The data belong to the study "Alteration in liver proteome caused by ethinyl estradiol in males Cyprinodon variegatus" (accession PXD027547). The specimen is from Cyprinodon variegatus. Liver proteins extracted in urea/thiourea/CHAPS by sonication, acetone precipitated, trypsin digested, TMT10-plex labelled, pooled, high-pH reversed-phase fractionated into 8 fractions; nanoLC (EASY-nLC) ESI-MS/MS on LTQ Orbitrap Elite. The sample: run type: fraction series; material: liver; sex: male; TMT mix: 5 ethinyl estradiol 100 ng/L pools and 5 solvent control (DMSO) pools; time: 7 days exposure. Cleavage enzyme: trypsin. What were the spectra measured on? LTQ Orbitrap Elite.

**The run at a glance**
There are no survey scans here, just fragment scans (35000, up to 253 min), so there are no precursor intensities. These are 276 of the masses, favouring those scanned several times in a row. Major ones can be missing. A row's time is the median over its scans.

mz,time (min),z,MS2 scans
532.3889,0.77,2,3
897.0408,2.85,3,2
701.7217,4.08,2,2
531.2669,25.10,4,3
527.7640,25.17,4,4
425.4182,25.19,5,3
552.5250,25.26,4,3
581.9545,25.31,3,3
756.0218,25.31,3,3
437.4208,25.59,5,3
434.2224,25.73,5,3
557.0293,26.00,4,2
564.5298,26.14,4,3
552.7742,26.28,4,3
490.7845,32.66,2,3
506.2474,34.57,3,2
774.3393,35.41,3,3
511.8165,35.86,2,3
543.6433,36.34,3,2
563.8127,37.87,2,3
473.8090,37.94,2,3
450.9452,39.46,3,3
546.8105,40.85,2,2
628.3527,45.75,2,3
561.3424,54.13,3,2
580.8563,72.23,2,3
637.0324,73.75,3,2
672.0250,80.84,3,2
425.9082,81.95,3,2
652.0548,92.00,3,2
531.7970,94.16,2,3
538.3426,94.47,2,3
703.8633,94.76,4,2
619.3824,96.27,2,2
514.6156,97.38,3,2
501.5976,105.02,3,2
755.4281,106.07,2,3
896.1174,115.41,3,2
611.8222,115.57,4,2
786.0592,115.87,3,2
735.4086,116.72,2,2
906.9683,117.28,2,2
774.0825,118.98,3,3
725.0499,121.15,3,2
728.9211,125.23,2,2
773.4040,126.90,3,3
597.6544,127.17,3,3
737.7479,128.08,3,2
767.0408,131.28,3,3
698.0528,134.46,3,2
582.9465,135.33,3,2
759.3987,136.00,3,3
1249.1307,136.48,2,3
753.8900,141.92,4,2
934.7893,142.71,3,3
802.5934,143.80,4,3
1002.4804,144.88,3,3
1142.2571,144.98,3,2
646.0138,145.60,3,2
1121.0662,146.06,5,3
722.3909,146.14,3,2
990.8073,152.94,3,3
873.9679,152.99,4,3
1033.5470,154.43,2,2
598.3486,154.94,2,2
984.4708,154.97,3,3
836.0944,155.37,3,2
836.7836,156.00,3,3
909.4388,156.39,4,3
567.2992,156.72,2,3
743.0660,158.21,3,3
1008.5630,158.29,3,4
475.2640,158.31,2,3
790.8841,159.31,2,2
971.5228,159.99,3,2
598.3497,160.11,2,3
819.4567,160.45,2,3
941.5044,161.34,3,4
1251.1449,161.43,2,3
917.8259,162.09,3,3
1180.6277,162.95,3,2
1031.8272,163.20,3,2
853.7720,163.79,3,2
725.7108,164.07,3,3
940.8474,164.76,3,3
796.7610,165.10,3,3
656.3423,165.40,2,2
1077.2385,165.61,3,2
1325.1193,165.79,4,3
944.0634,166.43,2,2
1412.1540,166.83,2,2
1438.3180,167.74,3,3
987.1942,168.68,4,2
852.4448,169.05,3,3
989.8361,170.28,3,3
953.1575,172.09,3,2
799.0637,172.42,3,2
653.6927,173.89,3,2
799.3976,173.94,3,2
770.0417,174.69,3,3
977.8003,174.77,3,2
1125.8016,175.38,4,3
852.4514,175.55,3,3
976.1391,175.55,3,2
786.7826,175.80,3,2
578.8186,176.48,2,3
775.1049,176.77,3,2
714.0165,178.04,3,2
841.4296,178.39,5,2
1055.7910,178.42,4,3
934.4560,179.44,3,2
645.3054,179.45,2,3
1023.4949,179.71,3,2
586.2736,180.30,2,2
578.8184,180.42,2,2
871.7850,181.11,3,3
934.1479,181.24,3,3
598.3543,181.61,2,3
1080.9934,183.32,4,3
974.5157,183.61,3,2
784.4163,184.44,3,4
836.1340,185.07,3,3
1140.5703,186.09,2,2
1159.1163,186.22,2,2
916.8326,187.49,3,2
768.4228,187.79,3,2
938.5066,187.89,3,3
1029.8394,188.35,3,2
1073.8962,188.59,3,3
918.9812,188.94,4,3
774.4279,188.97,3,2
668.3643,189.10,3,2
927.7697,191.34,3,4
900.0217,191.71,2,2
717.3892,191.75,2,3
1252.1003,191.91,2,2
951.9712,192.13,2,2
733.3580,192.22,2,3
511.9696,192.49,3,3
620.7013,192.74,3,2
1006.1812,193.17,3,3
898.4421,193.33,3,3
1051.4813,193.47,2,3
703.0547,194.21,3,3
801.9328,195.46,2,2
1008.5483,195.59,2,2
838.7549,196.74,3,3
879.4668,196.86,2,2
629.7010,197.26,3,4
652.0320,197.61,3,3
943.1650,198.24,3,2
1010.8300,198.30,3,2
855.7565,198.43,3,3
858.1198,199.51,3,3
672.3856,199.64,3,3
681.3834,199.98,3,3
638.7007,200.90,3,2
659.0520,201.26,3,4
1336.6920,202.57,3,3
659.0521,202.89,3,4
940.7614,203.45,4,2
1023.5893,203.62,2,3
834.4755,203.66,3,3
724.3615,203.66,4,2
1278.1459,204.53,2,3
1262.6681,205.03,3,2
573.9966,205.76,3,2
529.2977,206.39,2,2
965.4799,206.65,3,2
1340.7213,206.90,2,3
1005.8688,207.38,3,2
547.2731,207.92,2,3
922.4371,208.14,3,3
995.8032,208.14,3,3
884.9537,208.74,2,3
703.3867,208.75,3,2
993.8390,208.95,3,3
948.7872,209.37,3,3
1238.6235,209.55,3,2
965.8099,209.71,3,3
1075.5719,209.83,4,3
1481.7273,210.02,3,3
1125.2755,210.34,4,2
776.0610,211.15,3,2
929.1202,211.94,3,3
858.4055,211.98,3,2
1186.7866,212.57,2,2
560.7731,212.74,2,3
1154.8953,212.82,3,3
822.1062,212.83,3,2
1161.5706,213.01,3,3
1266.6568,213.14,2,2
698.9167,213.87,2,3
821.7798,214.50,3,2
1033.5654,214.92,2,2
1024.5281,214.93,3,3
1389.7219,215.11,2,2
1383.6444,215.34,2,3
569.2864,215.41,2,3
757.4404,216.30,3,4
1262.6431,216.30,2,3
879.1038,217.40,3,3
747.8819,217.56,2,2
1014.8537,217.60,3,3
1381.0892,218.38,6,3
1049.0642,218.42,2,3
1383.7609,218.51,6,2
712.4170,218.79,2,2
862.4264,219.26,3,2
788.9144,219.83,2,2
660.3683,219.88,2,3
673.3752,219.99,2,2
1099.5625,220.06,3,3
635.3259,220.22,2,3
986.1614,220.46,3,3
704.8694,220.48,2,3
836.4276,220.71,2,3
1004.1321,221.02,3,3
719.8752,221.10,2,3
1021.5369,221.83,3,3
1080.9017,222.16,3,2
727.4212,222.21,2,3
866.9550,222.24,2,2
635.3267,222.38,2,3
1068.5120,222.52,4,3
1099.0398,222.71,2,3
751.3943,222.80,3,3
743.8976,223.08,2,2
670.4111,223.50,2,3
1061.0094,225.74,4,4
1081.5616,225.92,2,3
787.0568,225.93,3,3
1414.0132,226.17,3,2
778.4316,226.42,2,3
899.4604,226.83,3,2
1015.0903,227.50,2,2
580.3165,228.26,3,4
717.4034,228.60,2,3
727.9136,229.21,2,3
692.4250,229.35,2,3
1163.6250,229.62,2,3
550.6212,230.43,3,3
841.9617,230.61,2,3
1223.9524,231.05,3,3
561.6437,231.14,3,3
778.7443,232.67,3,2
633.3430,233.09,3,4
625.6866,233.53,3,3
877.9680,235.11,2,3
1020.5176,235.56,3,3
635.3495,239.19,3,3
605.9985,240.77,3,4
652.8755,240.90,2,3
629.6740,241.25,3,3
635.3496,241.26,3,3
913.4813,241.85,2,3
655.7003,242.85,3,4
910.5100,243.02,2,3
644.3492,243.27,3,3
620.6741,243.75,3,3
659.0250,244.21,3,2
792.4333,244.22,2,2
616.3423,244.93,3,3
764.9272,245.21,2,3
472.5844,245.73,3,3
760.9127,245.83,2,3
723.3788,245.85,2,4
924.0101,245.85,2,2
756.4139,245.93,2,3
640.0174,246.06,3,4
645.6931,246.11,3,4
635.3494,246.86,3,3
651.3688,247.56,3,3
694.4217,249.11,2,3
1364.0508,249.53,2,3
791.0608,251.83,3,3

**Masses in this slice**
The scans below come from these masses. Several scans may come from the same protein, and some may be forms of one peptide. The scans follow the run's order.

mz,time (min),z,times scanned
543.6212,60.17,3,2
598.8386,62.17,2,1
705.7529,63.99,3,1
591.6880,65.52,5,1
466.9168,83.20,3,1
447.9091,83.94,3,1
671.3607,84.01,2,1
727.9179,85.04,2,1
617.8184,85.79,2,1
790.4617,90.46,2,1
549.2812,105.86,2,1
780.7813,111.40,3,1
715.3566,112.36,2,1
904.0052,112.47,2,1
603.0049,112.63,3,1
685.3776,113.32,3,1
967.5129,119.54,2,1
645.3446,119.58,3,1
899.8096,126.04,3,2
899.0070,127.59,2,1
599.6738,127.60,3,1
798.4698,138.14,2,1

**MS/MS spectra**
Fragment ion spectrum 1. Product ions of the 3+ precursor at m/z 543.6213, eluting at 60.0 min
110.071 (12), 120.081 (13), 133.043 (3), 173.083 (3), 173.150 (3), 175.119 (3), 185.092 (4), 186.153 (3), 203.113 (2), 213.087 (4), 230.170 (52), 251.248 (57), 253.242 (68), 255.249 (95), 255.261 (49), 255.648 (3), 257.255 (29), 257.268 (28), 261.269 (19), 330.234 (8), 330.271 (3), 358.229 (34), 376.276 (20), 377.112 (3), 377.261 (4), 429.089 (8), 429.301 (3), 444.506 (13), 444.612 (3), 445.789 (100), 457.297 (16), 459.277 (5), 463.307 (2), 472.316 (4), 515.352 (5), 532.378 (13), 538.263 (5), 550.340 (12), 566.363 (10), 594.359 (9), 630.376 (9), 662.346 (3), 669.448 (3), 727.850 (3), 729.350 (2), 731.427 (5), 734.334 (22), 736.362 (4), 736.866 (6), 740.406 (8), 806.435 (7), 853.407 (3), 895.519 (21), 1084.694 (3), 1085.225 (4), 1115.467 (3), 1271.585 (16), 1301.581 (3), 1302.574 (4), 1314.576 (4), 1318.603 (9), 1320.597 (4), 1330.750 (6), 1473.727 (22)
Peak annotations:
376.276  y1 +K[TMT6plex]
532.378  y2 +R
895.519  y5 +FTD
358.229  b1 +[TMT6plex]-Q
459.277  b2 +T
734.334  b4 +C[Carbamidomethyl]D
515.352  y2-17
630.376  y3-17
731.427  y4-17
330.234  a1
120.081  immonium F
133.043  immonium C(cam)
230.170  tag ion
Best hit: [TMT6plex]-QTC[Carbamidomethyl]DFTDRK[TMT6plex]
Reliability: very high, 99%
Other candidates: none in contention

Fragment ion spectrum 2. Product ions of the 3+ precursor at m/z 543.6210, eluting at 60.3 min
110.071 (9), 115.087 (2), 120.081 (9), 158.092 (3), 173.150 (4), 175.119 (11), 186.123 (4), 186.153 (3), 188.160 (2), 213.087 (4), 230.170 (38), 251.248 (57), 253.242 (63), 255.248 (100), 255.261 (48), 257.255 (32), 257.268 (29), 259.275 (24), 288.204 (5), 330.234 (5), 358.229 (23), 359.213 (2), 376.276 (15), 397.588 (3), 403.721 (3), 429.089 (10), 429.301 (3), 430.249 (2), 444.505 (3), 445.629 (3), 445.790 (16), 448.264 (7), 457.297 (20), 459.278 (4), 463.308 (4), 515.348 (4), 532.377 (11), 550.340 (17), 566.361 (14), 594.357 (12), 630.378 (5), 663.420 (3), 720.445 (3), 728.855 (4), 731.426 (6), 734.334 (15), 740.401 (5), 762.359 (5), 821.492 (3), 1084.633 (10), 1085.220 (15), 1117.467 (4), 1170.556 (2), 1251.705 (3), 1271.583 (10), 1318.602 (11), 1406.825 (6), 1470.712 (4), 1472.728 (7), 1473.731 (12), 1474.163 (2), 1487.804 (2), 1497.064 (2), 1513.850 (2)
The same precursor as scan 1 and at about the same time. Shared peaks include that scan's b1, b2, b4, y1 and y2.
Peak annotations:
376.276  y1 +K[TMT6plex]
532.377  y2 +R
448.264  y5^2 +FTD
358.229  b1 +[TMT6plex]-Q
459.278  b2 +T
734.334  b4 +C[Carbamidomethyl]D
515.348  y2-17
630.378  y3-17
731.426  y4-17
330.234  a1
120.081  immonium F
230.170  tag ion
Best hit: [TMT6plex]-QTC[Carbamidomethyl]DFTDRK[TMT6plex]
Reliability: high, 90%
Other candidates: none in contention

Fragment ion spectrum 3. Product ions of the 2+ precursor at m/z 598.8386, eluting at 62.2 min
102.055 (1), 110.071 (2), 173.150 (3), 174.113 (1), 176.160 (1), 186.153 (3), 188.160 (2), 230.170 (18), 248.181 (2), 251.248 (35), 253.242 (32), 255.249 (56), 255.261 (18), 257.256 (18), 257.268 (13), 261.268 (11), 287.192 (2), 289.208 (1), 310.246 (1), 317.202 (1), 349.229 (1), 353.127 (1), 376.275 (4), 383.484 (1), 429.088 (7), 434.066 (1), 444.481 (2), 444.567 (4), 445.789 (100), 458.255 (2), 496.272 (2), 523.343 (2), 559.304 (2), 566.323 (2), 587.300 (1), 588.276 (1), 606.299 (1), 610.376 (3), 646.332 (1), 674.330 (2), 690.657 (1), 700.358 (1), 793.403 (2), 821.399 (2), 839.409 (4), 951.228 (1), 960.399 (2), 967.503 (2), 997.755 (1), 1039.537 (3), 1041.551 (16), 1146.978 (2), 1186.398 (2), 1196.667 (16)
Peak annotations:
376.275  y1 +K[TMT6plex]
523.343  y2 +F
610.376  y3 +S
287.192  b1 +[TMT6plex]-G
458.255  b3 +GN
587.300  b4 +E
674.330  b5 +S
821.399  b6 +F
559.304  a4
646.332  a5
793.403  a6
1196.667  parent
102.055  immonium E
230.170  tag ion
Best hit: [TMT6plex]-GGNESFK[TMT6plex]
Reliability: high, 90%
Other candidates: none in contention

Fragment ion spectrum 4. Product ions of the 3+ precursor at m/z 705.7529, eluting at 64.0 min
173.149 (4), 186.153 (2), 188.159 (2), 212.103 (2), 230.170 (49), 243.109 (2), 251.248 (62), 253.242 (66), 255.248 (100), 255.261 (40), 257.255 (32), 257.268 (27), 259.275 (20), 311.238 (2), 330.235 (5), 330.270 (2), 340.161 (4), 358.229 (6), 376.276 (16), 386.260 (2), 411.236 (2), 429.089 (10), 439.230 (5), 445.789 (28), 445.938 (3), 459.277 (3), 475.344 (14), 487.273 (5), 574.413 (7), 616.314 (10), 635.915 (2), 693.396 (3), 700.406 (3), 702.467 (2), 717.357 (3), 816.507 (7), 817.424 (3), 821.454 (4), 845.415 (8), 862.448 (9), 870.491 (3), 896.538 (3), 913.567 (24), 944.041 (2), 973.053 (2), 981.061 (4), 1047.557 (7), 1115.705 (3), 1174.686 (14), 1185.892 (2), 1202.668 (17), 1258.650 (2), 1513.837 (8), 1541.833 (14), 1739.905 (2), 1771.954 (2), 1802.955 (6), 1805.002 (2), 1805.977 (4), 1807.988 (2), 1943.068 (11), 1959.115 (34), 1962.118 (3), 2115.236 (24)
Peak annotations:
376.276  y1 +K[TMT6plex]
475.344  y2 +V
574.413  y3 +V
702.467  y4 +Q
816.507  y5 +N
913.567  y6 +P
635.915  y7^2 +K[TMT6plex]
358.229  b1 +[TMT6plex]-Q
487.273  b2 +E
616.314  b3 +E
717.357  b4 +T
845.415  b5 +Q
1202.668  b6 +K[TMT6plex]
1541.833  b9 +PNQ
870.491  b11^2 +VV
896.538  y6-17
330.235  a1
459.277  a2
817.424  a5
1174.686  a6
1513.837  a9
2115.236  parent
230.170  tag ion
Best hit: [TMT6plex]-QEETQK[TMT6plex]PNQVVK[TMT6plex]
Reliability: very high, 99%
Other candidates: none in contention

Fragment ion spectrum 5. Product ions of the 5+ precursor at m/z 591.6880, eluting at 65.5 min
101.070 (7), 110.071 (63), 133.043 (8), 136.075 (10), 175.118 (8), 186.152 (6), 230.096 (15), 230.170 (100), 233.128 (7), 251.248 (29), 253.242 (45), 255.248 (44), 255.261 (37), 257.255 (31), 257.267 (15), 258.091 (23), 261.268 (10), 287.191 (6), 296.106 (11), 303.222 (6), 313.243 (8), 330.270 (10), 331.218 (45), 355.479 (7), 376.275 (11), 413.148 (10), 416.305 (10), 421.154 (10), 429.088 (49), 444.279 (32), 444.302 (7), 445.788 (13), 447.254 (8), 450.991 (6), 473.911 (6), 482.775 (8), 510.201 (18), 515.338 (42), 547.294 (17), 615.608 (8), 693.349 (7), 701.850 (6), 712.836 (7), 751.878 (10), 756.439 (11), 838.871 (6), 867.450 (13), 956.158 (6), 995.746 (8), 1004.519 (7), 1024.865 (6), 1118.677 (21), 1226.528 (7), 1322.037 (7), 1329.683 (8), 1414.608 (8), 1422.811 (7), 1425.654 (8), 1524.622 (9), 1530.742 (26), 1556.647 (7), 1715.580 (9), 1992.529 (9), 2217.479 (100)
Peak annotations:
413.148  y3 +C[Carbamidomethyl]YA
510.201  y4 +P
867.450  y5 +K[TMT6plex]
1004.519  y6 +H
712.836  y9^2 +PYC[Carbamidomethyl]
331.218  b1 +[TMT6plex]-T
444.302  b2 +L
515.338  b3 +A
756.439  b6 +PGS
447.254  b7^2 +H
482.775  b8^2 +A
547.294  b9^2 +E
701.850  b12^2 +HDG
1530.742  b13 +Q
303.222  a1
416.305  a2
421.154  internal PYC[Carbamidomethyl]
101.070  immonium Q
110.071  immonium H
133.043  immonium C(cam)
136.075  immonium Y
230.170  tag ion
Best hit: [TMT6plex]-TLAPGSHAEHDGQPYC[Carbamidomethyl]HK[TMT6plex]PC[Carbamidomethyl]YA
Reliability: very high, 99%
Other candidates: none in contention

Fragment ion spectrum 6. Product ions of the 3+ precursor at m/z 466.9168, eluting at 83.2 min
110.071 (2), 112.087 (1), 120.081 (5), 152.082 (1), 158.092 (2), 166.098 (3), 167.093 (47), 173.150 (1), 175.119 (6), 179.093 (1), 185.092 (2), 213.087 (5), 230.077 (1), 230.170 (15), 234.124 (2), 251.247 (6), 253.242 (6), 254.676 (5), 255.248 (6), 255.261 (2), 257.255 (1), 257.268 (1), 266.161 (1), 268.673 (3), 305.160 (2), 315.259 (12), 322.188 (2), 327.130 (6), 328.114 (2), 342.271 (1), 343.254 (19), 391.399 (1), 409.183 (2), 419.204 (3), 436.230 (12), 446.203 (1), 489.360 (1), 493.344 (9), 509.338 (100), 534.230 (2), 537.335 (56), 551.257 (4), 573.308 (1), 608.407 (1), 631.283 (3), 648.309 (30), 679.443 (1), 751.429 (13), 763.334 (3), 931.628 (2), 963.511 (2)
Peak annotations:
175.119  y1 +R
322.188  y2 +F
436.230  y3 +N
551.257  y4 +D
648.309  y5 +P
763.334  y6 +D
343.254  b1 +[TMT6plex]-L
537.335  b2 +H[Carbamidomethyl]
751.429  b4 +VD
963.511  b6 +PD
158.092  y1-17
305.160  y2-17
419.204  y3-17
534.230  y4-17
631.283  y5-17
315.259  a1
509.338  a2
608.407  a3
185.092  internal DP-28
213.087  internal DP
230.077  internal DN
327.130  internal PDN
328.114  internal DPD
409.183  internal H[Carbamidomethyl]VD
110.071  immonium H
112.087  immonium R-17
120.081  immonium F
230.170  tag ion
Best hit: [TMT6plex]-LH[Carbamidomethyl]VDPDNFR
Reliability: high, 90%
Other candidates: none in contention

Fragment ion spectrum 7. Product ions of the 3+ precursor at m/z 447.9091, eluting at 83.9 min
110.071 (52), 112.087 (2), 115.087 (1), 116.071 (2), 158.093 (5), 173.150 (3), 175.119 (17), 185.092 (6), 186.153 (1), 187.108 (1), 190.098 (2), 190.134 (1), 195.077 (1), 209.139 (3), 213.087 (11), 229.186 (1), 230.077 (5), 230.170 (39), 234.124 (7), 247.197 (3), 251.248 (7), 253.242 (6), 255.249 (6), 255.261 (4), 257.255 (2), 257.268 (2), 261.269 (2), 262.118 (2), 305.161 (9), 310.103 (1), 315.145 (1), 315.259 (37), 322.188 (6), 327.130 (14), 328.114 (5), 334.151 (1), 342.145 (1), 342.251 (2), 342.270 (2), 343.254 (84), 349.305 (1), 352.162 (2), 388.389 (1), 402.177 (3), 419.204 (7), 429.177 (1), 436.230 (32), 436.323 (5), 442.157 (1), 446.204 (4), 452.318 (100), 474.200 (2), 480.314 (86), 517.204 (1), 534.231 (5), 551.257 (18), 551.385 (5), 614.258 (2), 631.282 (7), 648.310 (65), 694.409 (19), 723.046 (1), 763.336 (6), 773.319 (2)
Against scan 6, this peptide measures about 57.02 Da lighter. Recurring here: scan 6's b1, y1, y2, y3, y4, y5 and y6. Shifted by that mass: that scan's b2 to 480.314, b4 to 694.409.
Peak annotations:
175.119  y1 +R
322.188  y2 +F
436.230  y3 +N
551.257  y4 +D
648.310  y5 +P
763.336  y6 +D
343.254  b1 +[TMT6plex]-L
480.314  b2 +H
694.409  b4 +VD
158.093  y1-17
305.161  y2-17
419.204  y3-17
534.231  y4-17
631.282  y5-17
315.259  a1
452.318  a2
551.385  a3
185.092  internal DP-28
213.087  internal DP
230.077  internal DN
234.124  internal NF-28
262.118  internal NF
327.130  internal PDN
328.114  internal DPD
352.162  internal HVD
442.157  internal DPDN
474.200  internal PDNF
110.071  immonium H
112.087  immonium R-17
230.170  tag ion
Best hit: [TMT6plex]-LHVDPDNFR
Reliability: very high, 99%
Other candidates: none in contention

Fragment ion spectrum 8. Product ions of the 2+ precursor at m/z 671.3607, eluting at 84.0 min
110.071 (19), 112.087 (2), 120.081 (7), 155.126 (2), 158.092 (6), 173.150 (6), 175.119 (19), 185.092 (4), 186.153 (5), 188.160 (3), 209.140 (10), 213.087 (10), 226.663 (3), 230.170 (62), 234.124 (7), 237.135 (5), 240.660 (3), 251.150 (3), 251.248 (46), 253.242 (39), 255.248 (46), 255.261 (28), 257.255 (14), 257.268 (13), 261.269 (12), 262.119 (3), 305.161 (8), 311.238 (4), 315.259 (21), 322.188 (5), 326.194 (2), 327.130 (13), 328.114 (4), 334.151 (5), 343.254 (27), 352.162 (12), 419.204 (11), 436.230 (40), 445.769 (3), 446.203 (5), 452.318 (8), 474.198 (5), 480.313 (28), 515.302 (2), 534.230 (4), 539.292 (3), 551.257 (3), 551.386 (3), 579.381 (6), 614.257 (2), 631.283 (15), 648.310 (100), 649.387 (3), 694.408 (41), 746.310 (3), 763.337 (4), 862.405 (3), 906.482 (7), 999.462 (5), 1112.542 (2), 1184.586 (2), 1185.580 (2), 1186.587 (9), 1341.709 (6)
The same neutral mass as scan 7, in a different charge state and at about the same time. Shared peaks include scan 7's b2, b4, y1, y2, y3, y4, y5 and y6.
Peak annotations:
175.119  y1 +R
322.188  y2 +F
436.230  y3 +N
551.257  y4 +D
648.310  y5 +P
763.337  y6 +D
862.405  y7 +V
999.462  y8 +H
343.254  b1 +[TMT6plex]-L
480.313  b2 +H
579.381  b3 +V
694.408  b4 +D
906.482  b6 +PD
158.092  y1-17
305.161  y2-17
419.204  y3-17
534.230  y4-17
631.283  y5-17
746.310  y6-17
315.259  a1
452.318  a2
551.386  a3
1341.709  parent
185.092  internal DP-28
209.140  internal HV-28
213.087  internal DP
234.124  internal NF-28
237.135  internal HV
262.119  internal NF
327.130  internal PDN
328.114  internal DPD
352.162  internal HVD
474.198  internal PDNF
110.071  immonium H
112.087  immonium R-17
120.081  immonium F
230.170  tag ion
Best hit: [TMT6plex]-LHVDPDNFR
Reliability: very high, 99%
Other candidates: none in contention

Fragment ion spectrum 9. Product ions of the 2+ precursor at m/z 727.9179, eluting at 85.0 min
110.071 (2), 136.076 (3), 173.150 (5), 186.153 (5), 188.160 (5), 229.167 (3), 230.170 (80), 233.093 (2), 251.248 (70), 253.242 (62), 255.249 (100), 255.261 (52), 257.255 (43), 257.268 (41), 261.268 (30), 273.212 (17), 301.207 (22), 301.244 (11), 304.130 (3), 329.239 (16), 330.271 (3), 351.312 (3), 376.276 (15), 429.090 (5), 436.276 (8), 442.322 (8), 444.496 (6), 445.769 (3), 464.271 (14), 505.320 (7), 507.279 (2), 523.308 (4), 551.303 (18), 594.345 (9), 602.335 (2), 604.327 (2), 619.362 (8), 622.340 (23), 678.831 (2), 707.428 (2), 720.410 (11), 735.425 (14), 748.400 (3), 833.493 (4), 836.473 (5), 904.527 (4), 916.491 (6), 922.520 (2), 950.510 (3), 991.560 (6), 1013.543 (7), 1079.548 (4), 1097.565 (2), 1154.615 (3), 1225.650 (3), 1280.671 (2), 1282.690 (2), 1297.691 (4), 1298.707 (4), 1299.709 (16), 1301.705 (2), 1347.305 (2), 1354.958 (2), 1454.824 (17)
Peak annotations:
376.276  y1 +K[TMT6plex]
505.320  y2 +E
619.362  y3 +N
720.410  y4 +T
833.493  y5 +L
904.527  y6 +A
991.560  y7 +S
1154.615  y8 +Y
301.207  b1 +[TMT6plex]-A
464.271  b2 +Y
551.303  b3 +S
622.340  b4 +A
735.425  b5 +L
836.473  b6 +T
950.510  b7 +N
1079.548  b8 +E
602.335  y3-17
604.327  b4-18
273.212  a1
436.276  a2
523.308  a3
594.345  a4
707.428  a5
922.520  a7
1454.824  parent
136.076  immonium Y
230.170  tag ion
Best hit: [TMT6plex]-AYSALTNEK[TMT6plex]
Reliability: very high, 99%
Other candidates: none in contention

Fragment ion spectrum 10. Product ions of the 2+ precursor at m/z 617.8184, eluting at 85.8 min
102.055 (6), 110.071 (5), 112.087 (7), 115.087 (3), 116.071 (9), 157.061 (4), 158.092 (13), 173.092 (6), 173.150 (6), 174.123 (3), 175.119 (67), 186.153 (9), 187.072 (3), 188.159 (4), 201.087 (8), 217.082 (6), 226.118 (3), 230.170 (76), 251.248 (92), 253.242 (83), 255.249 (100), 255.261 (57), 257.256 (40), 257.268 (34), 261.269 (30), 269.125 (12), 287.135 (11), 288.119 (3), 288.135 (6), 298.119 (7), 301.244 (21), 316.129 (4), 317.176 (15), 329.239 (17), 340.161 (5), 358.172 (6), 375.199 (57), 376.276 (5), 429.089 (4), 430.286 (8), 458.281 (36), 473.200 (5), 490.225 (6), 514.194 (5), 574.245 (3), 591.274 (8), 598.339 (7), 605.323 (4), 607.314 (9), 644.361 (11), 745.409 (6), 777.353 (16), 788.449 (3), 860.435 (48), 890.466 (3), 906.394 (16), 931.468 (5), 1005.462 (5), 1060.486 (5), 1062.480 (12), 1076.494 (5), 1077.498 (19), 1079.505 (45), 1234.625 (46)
Peak annotations:
175.119  y1 +R
375.199  y3 +AE
490.225  y4 +D
591.274  y5 +T
777.353  y6 +W
906.394  y7 +E
329.239  b1 +[TMT6plex]-V
458.281  b2 +E
644.361  b3 +W
745.409  b4 +T
860.435  b5 +D
931.468  b6 +A
158.092  y1-17
287.135  y2-17
358.172  y3-17
473.200  y4-17
574.245  y5-17
301.244  a1
430.286  a2
1234.625  parent
288.119  internal TDA
102.055  immonium E
112.087  immonium R-17
230.170  tag ion
Best hit: [TMT6plex]-VEWTDAER
Reliability: very high, 99%
Other candidates: none in contention

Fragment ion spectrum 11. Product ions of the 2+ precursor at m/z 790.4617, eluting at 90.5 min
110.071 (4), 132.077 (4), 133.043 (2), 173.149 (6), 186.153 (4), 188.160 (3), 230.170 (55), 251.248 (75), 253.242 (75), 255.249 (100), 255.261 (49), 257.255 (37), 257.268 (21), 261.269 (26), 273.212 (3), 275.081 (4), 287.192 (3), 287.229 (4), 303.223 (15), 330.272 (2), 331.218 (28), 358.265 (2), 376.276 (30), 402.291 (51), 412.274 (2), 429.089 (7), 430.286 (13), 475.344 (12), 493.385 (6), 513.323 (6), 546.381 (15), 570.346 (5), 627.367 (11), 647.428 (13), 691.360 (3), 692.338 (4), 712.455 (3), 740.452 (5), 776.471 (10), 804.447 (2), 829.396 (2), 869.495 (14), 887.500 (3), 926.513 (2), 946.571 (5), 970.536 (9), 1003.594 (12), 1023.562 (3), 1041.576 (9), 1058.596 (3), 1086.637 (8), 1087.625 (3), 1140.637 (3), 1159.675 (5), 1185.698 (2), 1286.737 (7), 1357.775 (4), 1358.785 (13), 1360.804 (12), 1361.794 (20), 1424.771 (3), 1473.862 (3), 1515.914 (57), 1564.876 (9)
Peak annotations:
376.276  y1 +K[TMT6plex]
475.344  y2 +V
546.381  y3 +A
647.428  y4 +T
776.471  y5 +E
946.571  y7 +GL
1003.594  y8 +G
331.218  b1 +[TMT6plex]-T
430.286  b2 +V
691.360  b5 +M[Oxidation]GG
804.447  b6 +L
358.265  y1-18
1086.637  y9-64
1185.698  y10-64
412.274  b2-18
513.323  b3-64
570.346  b4-64
627.367  b5-64
740.452  b6-64
869.495  b7-64
970.536  b8-64
1041.576  b9-64
303.223  a1
402.291  a2
230.170  tag ion
Best hit: [TMT6plex]-TVM[Oxidation]GGLETAVK[TMT6plex]
Reliability: very high, 99%
Other candidates: none in contention

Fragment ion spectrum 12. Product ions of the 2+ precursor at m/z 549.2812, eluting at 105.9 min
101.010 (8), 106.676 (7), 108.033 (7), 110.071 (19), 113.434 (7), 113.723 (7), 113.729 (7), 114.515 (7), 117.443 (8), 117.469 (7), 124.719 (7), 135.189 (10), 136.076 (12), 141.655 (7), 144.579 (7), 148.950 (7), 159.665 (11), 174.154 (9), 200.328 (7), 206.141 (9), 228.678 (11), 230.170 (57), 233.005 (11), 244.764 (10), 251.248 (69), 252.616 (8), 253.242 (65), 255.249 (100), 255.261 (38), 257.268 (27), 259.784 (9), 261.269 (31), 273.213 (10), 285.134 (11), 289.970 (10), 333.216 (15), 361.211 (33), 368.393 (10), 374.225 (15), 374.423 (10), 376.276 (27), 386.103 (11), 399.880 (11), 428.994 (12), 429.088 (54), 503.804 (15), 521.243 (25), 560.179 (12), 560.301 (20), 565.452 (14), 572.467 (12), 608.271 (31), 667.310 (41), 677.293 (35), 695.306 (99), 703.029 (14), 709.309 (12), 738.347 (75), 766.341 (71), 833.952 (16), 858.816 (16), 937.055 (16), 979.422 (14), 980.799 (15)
Peak annotations:
361.211  b1 +[TMT6plex]-M
521.243  b2 +C[Carbamidomethyl]
608.271  b3 +S
695.306  b4 +S
766.341  b5 +A
677.293  b4-18
333.216  a1
667.310  a4
738.347  a5
230.170  tag ion
Best hit: [TMT6plex]-MC[Carbamidomethyl]SSAIIS
Reliability: very low, 35%
Other candidates: other - moderate, 65%

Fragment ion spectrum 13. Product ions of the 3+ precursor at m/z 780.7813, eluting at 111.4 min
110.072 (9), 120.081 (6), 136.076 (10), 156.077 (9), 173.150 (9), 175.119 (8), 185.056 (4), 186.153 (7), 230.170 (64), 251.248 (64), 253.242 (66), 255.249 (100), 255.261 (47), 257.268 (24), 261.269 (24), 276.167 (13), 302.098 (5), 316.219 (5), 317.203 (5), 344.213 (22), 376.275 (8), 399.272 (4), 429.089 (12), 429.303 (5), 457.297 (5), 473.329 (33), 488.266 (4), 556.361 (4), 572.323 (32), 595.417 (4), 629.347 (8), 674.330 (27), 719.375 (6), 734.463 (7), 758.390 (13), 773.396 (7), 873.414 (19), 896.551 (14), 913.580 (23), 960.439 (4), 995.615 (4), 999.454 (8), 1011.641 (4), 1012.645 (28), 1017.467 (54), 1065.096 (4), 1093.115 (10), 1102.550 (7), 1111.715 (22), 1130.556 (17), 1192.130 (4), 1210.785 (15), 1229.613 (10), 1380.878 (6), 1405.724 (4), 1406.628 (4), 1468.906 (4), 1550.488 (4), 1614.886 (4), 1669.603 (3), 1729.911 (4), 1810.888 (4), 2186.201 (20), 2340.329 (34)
Peak annotations:
376.275  y1 +K[TMT6plex]
473.329  y2 +P
913.580  y6
1012.645  y7 +V
1111.715  y8 +V
556.361  y8^2
1210.785  y9 +V
1380.878  y11 +GI
734.463  y12^2 +S
344.213  b1 +[TMT6plex]-N
457.297  b2 +L
572.323  b3 +D
629.347  b4 +G
758.390  b5 +E
873.414  b6 +D
960.439  b7 +S
1017.467  b8 +G
1130.556  b9 +I
1229.613  b10 +V
896.551  y6-17
995.615  y7-17
999.454  b8-18
316.219  a1
429.303  a2
1102.550  a9
2340.329  parent
302.098  internal DGE
230.170  tag ion
Best hit: [TMT6plex]-NLDGEDSGIVVVGINRPK[TMT6plex]
Reliability: very high, 99%
Other candidates: none in contention

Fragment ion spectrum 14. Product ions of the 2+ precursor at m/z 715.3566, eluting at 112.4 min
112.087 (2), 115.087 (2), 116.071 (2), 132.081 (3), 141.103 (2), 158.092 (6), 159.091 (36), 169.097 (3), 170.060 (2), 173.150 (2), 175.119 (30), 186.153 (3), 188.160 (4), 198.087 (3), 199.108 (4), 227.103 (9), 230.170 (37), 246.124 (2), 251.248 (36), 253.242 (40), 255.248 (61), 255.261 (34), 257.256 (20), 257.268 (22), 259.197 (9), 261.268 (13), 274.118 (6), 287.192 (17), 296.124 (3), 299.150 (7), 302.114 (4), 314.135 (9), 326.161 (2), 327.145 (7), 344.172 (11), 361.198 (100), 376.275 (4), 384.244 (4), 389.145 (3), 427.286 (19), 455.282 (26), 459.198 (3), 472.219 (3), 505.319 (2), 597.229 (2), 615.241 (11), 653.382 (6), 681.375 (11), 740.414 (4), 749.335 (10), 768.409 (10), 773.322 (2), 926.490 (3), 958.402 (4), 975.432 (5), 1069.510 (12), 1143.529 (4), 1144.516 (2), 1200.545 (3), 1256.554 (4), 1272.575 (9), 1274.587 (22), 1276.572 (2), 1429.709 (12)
Peak annotations:
175.119  y1 +R
361.198  y2 +W
749.335  y5 +SWD
975.432  y7 +PE
1143.529  y9 +PA
287.192  b1 +[TMT6plex]-G
384.244  b2 +P
455.282  b3 +A
681.375  b5 +PE
768.409  b6 +S
1069.510  b8 +WD
158.092  y1-17
344.172  y2-17
459.198  y3-17
958.402  y7-17
259.197  a1
427.286  a3
653.382  a5
740.414  a6
1429.709  parent
141.103  internal PA-28
169.097  internal PA
199.108  internal PE-28
227.103  internal PE
246.124  internal SW-28
274.118  internal SW
296.124  internal PES-18
302.114  internal WD
314.135  internal PES
389.145  internal SWD
615.241  internal PESWD
112.087  immonium R-17
159.091  immonium W
230.170  tag ion
Best hit: [TMT6plex]-GPAPESWDWR
Reliability: very high, 99%
Other candidates: none in contention

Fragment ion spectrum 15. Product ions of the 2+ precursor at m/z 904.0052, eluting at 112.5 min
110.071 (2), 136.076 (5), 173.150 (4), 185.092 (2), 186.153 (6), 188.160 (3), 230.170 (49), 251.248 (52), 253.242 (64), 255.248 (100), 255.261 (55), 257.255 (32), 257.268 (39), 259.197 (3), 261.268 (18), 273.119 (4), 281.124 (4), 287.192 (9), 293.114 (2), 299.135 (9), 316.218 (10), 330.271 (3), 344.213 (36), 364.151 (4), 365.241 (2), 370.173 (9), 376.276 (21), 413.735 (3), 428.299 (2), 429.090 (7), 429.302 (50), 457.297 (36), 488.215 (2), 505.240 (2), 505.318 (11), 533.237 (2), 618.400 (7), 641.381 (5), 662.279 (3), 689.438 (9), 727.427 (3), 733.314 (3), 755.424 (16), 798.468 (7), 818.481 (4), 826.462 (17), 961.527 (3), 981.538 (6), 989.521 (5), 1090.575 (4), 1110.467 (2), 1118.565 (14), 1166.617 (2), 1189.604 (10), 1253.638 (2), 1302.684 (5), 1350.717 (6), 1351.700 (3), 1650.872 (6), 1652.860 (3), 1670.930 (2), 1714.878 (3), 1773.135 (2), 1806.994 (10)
Peak annotations:
376.276  y1 +K[TMT6plex]
505.318  y2 +E
618.400  y3 +I
689.438  y4 +A
818.481  y5 +E
981.538  y6 +Y
1166.617  y8 +NA
1350.717  y10 +PS
287.192  b1 +[TMT6plex]-G
344.213  b2 +G
457.297  b3 +L
641.381  b5 +PS
755.424  b6 +N
826.462  b7 +A
989.521  b8 +Y
1118.565  b9 +E
1189.604  b10 +A
1302.684  b11 +I
259.197  a1
316.218  a2
429.302  a3
727.427  a6
798.468  a7
961.527  a8
1090.575  a9
1806.994  parent
273.119  internal SNA
281.124  internal PSN-18
299.135  internal PSN
364.151  internal AYE
370.173  internal PSNA
533.237  internal PSNAY
662.279  internal PSNAYE
136.076  immonium Y
230.170  tag ion
Best hit: [TMT6plex]-GGLPSNAYEAIEK[TMT6plex]
Reliability: very high, 99%
Other candidates: none in contention

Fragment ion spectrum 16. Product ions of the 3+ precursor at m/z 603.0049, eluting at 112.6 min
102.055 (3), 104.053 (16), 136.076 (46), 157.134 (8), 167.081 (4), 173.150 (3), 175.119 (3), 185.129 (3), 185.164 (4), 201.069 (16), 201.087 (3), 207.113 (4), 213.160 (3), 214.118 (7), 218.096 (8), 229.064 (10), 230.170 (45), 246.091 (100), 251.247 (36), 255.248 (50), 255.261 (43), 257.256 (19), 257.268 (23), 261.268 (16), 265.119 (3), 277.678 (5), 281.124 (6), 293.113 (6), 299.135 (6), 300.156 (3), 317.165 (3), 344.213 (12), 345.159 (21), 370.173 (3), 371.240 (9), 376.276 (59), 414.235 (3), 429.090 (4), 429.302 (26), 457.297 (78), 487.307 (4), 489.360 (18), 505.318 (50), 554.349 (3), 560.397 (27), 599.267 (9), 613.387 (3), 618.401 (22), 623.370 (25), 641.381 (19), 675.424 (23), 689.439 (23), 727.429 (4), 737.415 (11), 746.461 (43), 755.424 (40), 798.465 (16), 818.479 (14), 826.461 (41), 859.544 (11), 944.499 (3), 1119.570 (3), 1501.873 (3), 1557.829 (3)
The same neutral mass as scan 15, in a different charge state and at about the same time. Shared peaks include scan 15's b5, b6, b7, y1, y2, y3, y4 and y5.
Peak annotations:
376.276  y1 +K[TMT6plex]
505.318  y2 +E
618.401  y3 +I
689.439  y4 +A
818.479  y5 +E
344.213  b2 +[TMT6plex]-GG
457.297  b3 +L
554.349  b4 +P
641.381  b5 +S
755.424  b6 +N
826.461  b7 +A
487.307  y2-18
623.370  b5-18
737.415  b6-18
429.302  a3
613.387  a5
727.429  a6
798.465  a7
157.134  internal AI-28
185.129  internal AI
201.087  internal EA
265.119  internal YE-28
281.124  internal PSN-18
293.113  internal YE
299.135  internal PSN
370.173  internal PSNA
102.055  immonium E
136.076  immonium Y
230.170  tag ion
Best hit: [TMT6plex]-GGLPSNAYEAIEK[TMT6plex]
Reliability: very high, 99%
Other candidates: none in contention

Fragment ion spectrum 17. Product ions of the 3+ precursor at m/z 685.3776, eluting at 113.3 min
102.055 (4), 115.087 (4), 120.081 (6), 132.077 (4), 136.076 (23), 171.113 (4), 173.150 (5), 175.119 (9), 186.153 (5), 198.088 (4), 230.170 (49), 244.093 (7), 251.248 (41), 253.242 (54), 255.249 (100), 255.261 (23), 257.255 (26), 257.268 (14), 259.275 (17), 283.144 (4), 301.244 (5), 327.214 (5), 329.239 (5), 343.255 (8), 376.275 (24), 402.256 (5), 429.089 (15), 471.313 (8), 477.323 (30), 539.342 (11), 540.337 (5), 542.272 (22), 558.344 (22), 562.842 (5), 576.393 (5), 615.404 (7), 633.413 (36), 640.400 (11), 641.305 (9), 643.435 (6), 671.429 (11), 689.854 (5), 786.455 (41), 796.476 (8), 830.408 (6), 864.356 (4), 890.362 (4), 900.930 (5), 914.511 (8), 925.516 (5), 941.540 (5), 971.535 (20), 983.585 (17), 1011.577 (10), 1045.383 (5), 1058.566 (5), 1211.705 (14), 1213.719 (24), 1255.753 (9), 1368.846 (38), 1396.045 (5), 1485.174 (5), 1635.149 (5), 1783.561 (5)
Peak annotations:
376.275  y1 +K[TMT6plex]
477.323  y2 +T
576.393  y3 +V
633.413  y4 +G
796.476  y5 +Y
925.516  y6 +E
343.255  b1 +[TMT6plex]-L
471.313  b2 +Q
558.344  b3 +S
671.429  b4 +L
786.455  b5 +D
914.511  b6 +Q
971.535  b7 +G
1058.566  b8 +S
615.404  y4-18
540.337  b3-18
643.435  a4
102.055  immonium E
136.076  immonium Y
230.170  tag ion
Best hit: [TMT6plex]-LQSLDQGSAEYGVTK[TMT6plex]
Reliability: very high, 99%
Other candidates: none in contention

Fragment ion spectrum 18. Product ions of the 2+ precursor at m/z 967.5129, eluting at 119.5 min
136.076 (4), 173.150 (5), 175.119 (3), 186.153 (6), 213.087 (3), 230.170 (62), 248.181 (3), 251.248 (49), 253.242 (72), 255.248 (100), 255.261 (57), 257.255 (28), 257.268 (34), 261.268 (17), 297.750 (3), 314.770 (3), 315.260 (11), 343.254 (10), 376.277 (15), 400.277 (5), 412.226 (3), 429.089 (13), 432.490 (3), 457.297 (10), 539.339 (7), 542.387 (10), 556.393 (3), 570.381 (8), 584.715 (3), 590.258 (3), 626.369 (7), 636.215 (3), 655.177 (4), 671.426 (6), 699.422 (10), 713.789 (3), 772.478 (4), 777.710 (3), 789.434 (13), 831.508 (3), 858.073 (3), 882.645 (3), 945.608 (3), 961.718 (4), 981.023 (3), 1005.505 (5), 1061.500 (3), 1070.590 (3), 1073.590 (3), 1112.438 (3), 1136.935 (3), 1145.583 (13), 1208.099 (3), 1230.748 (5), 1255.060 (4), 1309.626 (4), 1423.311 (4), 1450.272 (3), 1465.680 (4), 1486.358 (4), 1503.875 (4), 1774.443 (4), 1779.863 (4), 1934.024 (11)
Peak annotations:
376.277  y1 +K[TMT6plex]
539.339  y2 +Y
626.369  y3 +S
789.434  y4 +Y
1005.505  y6 +TD
343.254  b1 +[TMT6plex]-L
400.277  b2 +G
457.297  b3 +G
570.381  b4 +L
699.422  b5 +E
1145.583  b9
315.260  a1
542.387  a4
671.426  a5
1934.024  parent
136.076  immonium Y
230.170  tag ion
Best hit: [TMT6plex]-LGGLETETDYSYK[TMT6plex]
Reliability: very high, 99%
Other candidates: none in contention

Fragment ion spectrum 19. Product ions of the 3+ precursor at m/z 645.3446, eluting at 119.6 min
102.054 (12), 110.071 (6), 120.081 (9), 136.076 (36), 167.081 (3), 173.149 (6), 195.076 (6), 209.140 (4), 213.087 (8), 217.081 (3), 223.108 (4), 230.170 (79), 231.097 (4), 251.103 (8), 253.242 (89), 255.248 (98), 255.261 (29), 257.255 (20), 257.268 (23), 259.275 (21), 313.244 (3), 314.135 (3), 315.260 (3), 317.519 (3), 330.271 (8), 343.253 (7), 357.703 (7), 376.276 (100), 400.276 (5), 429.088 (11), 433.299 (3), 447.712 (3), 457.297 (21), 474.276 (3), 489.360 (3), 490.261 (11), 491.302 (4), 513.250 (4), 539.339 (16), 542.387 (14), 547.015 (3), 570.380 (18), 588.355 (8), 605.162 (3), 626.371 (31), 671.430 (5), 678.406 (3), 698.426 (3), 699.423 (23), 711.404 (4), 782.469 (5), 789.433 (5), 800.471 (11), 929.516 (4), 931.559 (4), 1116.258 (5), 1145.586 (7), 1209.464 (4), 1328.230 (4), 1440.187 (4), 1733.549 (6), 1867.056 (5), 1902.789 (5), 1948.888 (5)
Same neutral mass as scan 18, in a different charge state and at about the same time. Recurring here: scan 18's b3, b4, b5, b9, y1, y2, y3 and y4.
Peak annotations:
376.276  y1 +K[TMT6plex]
539.339  y2 +Y
626.371  y3 +S
789.433  y4 +Y
343.253  b1 +[TMT6plex]-L
400.276  b2 +G
457.297  b3 +G
570.380  b4 +L
699.423  b5 +E
800.471  b6 +T
929.516  b7 +E
1145.586  b9 +TD
315.260  a1
542.387  a4
671.430  a5
102.054  immonium E
136.076  immonium Y
230.170  tag ion
Best hit: [TMT6plex]-LGGLETETDYSYK[TMT6plex]
Reliability: very high, 99%
Other candidates: none in contention

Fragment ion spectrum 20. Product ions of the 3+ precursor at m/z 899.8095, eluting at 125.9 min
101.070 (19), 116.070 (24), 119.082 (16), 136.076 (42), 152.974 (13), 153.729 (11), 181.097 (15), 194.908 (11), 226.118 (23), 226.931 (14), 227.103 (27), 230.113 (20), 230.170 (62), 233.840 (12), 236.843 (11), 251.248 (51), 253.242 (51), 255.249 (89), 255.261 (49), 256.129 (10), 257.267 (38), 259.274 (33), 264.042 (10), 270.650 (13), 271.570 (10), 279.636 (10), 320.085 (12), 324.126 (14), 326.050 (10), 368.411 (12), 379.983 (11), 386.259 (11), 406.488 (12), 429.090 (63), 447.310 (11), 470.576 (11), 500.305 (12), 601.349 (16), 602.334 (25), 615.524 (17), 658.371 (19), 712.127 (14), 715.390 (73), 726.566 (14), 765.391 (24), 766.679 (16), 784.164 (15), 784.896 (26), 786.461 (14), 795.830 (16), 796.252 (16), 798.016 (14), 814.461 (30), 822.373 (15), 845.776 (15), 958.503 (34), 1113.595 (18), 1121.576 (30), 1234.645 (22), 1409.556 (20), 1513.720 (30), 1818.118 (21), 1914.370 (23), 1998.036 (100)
Peak annotations:
116.070  y1 +P
386.259  b2 +[TMT6plex]-GV
500.305  b3 +N
601.349  b4 +T
658.371  b5 +G
715.390  b6 +G
814.461  b7 +V
958.503  b9 +GS
1121.576  b10 +Y
226.118  y2-18
227.103  y2-17
786.461  a7
256.129  internal PSA
602.334  internal DK[TMT6plex]E
765.391  internal YDK[TMT6plex]E
101.070  immonium Q
136.076  immonium Y
230.170  tag ion
Best hit: [TMT6plex]-GVNTGGVGSYIYDK[TMT6plex]EPSAVTQP
Reliability: high, 90%
Other candidates: none in contention

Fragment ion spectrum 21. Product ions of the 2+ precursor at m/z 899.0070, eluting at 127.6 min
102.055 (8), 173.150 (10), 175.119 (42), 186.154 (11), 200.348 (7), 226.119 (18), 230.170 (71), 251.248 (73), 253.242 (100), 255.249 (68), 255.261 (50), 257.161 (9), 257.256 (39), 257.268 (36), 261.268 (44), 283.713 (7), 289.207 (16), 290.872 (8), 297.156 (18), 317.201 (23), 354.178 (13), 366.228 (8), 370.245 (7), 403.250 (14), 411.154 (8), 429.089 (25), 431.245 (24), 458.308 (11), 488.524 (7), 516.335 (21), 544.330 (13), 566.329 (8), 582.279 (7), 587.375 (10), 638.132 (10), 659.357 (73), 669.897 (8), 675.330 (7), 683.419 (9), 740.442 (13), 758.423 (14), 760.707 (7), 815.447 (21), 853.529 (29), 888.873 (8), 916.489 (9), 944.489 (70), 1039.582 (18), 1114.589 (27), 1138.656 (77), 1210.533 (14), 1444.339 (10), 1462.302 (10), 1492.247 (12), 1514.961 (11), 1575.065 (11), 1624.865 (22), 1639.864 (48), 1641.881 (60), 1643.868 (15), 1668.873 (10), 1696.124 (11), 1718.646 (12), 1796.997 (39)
Peak annotations:
175.119  y1 +R
458.308  y4 +ALV
683.419  y6 +PQ
740.442  y7 +G
853.529  y8 +I
1039.582  y10 +GE
1138.656  y11 +V
317.201  b1 +[TMT6plex]-S
431.245  b2 +N
544.330  b3 +I
659.357  b4 +D
758.423  b5 +V
815.447  b6 +G
944.489  b7 +E
1114.589  b9 +IG
257.161  y2-17
370.245  y3-17
289.207  a1
403.250  a2
516.335  a3
916.489  a7
1796.997  parent
297.156  internal PQA
354.178  internal GPQA
102.055  immonium E
230.170  tag ion
Best hit: [TMT6plex]-SNIDVGEIGPQALVR
Reliability: very high, 99%
Other candidates: none in contention

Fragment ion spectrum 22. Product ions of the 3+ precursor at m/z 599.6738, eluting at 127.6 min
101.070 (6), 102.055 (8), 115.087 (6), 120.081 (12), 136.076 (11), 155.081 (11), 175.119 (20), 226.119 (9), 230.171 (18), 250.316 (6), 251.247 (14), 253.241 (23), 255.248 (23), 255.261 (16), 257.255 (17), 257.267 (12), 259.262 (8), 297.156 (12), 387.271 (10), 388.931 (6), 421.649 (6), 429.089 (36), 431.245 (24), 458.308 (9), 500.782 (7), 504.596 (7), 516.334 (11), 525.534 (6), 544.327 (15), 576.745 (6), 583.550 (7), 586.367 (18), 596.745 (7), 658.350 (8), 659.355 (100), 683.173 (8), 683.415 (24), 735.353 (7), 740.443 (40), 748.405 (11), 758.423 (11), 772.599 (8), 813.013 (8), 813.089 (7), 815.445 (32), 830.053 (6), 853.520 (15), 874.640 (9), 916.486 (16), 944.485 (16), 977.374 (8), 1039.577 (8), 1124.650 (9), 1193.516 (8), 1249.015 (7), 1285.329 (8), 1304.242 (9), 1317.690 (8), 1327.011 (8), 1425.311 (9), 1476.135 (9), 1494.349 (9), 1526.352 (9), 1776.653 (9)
The same neutral mass as scan 21, in a different charge state and at about the same time. Shared peaks include that scan's b6, b7, y1, y4, y6, y7, y8 and y10.
Peak annotations:
175.119  y1 +R
387.271  y3 +LV
458.308  y4 +A
586.367  y5 +Q
683.415  y6 +P
740.443  y7 +G
853.520  y8 +I
1039.577  y10 +GE
431.245  b2 +[TMT6plex]-SN
544.327  b3 +I
659.355  b4 +D
758.423  b5 +V
815.445  b6 +G
944.485  b7 +E
516.334  a3
916.486  a7
155.081  internal GP
226.119  internal PQ
297.156  internal PQA
101.070  immonium Q
102.055  immonium E
230.171  tag ion
Best hit: [TMT6plex]-SNIDVGEIGPQALVR
Reliability: very high, 99%
Other candidates: none in contention

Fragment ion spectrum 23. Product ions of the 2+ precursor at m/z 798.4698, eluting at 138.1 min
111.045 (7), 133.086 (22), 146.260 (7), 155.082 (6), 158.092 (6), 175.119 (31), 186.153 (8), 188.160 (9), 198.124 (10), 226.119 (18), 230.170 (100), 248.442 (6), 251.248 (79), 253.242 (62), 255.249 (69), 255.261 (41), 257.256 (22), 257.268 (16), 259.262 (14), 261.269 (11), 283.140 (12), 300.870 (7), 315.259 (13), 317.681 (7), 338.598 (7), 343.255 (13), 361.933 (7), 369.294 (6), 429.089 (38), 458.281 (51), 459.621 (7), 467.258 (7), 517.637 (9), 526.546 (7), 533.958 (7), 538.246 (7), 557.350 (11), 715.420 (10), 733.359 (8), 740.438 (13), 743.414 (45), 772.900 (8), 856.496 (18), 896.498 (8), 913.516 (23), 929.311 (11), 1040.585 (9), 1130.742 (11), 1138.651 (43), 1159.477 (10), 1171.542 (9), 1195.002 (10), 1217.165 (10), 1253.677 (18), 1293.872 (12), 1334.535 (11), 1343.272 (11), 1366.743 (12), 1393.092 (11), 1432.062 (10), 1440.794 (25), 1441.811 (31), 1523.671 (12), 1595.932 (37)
Relative to scan 21, this peptide measures about 201.07 Da lighter. Shared peaks include that scan's y1 and y7. Moved by the same mass: that scan's b3 to 343.255 (b1 here), b4 to 458.281 (b2 here), b5 to 557.350 (b3 here), b7 to 743.414 (b5 here), b9 to 913.516 (b7 here).
Peak annotations:
175.119  y1 +R
740.438  y7
1253.677  y12
343.255  b1 +[TMT6plex]-I
458.281  b2 +D
557.350  b3 +V
743.414  b5 +GE
856.496  b6 +I
913.516  b7 +G
158.092  y1-17
315.259  a1
715.420  a5
1595.932  parent
283.140  internal GPQ
230.170  tag ion
Best hit: [TMT6plex]-IDVGEIGPQALVR
Reliability: very high, 99%
Other candidates: none in contention

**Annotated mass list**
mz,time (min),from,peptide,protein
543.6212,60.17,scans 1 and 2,[TMT6plex]-QTC[Carbamidomethyl]DFTDRK[TMT6plex],Cathepsin F (A0A3Q2DEW6)
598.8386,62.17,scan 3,[TMT6plex]-GGNESFK[TMT6plex],FACT complex subunit SSRP1 (A0A3Q2EFS2)
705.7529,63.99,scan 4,[TMT6plex]-QEETQK[TMT6plex]PNQVVK[TMT6plex],EH-domain containing 3 (A0A3Q2FYR2)
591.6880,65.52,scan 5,[TMT6plex]-TLAPGSHAEHDGQPYC[Carbamidomethyl]HK[TMT6plex]PC[Carbamidomethyl]YA,Cysteine-rich protein 2 (A0A3Q2FRL2)
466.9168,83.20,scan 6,[TMT6plex]-LH[Carbamidomethyl]VDPDNFR,Hemoglobin subunit epsilon 1 (A0A3Q2D152) (or a close relative)
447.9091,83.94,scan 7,[TMT6plex]-LHVDPDNFR,Hemoglobin subunit epsilon 1 (A0A3Q2D152) (or a close relative)
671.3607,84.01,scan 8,[TMT6plex]-LHVDPDNFR,Hemoglobin subunit epsilon 1 (A0A3Q2D152) (or a close relative)
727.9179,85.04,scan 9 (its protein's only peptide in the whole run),[TMT6plex]-AYSALTNEK[TMT6plex],Translocation protein SEC63 homolog (A0A3Q2DLG4) (rests on one peptide)
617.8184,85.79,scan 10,[TMT6plex]-VEWTDAER,Hemoglobin subunit epsilon 1 (A0A3Q2D152) (or a close relative)
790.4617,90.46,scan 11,[TMT6plex]-TVM[Oxidation]GGLETAVK[TMT6plex],Hemoglobin subunit epsilon 1 (A0A3Q2D152) (or a close relative)
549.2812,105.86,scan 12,[TMT6plex]-MC[Carbamidomethyl]SSAIIS (only a guess),"Cathepsin F (A0A3Q2DEW6), if the peptide is right"
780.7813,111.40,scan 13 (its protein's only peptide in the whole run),[TMT6plex]-NLDGEDSGIVVVGINRPK[TMT6plex],AU RNA binding protein/enoyl-CoA hydratase (A0A3Q2D0Y4) (rests on one peptide)
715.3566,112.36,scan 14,[TMT6plex]-GPAPESWDWR,Cathepsin F (A0A3Q2DEW6)
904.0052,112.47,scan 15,[TMT6plex]-GGLPSNAYEAIEK[TMT6plex],Cathepsin F (A0A3Q2DEW6)
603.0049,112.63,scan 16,[TMT6plex]-GGLPSNAYEAIEK[TMT6plex],Cathepsin F (A0A3Q2DEW6)
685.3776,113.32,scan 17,[TMT6plex]-LQSLDQGSAEYGVTK[TMT6plex],Cathepsin F (A0A3Q2DEW6)
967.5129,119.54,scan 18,[TMT6plex]-LGGLETETDYSYK[TMT6plex],Cathepsin F (A0A3Q2DEW6)
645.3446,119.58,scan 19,[TMT6plex]-LGGLETETDYSYK[TMT6plex],Cathepsin F (A0A3Q2DEW6)
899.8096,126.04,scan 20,[TMT6plex]-GVNTGGVGSYIYDK[TMT6plex]EPSAVTQP,Cysteine-rich protein 2 (A0A3Q2FRL2)
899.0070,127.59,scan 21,[TMT6plex]-SNIDVGEIGPQALVR,Hemoglobin subunit epsilon 1 (A0A3Q2D152) (or a close relative)
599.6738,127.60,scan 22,[TMT6plex]-SNIDVGEIGPQALVR,Hemoglobin subunit epsilon 1 (A0A3Q2D152) (or a close relative)
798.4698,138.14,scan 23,[TMT6plex]-IDVGEIGPQALVR,Hemoglobin subunit epsilon 1 (A0A3Q2D152) (or a close relative)

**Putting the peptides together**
- Scans 1, 2, 14, 15, 16, 17, 18 and 19: 5 peptides of Cathepsin F (A0A3Q2DEW6). These scans cover residues 207-221, 256-265, 322-347 and 351-359 of its 471 residues. Scan 12 may belong here too.
- Scans 5 and 20: 2 peptides of Cysteine-rich protein 2 (A0A3Q2FRL2). These scans cover residues 156-177 and 184-205 of its 205 residues.
- Scans 6, 7, 8, 10, 11, 21, 22 and 23: 5 peptides of Hemoglobin subunit epsilon 1 (A0A3Q2D152). These scans cover residues 2-9, 17-31, 67-77 and 97-105 of its 148 residues.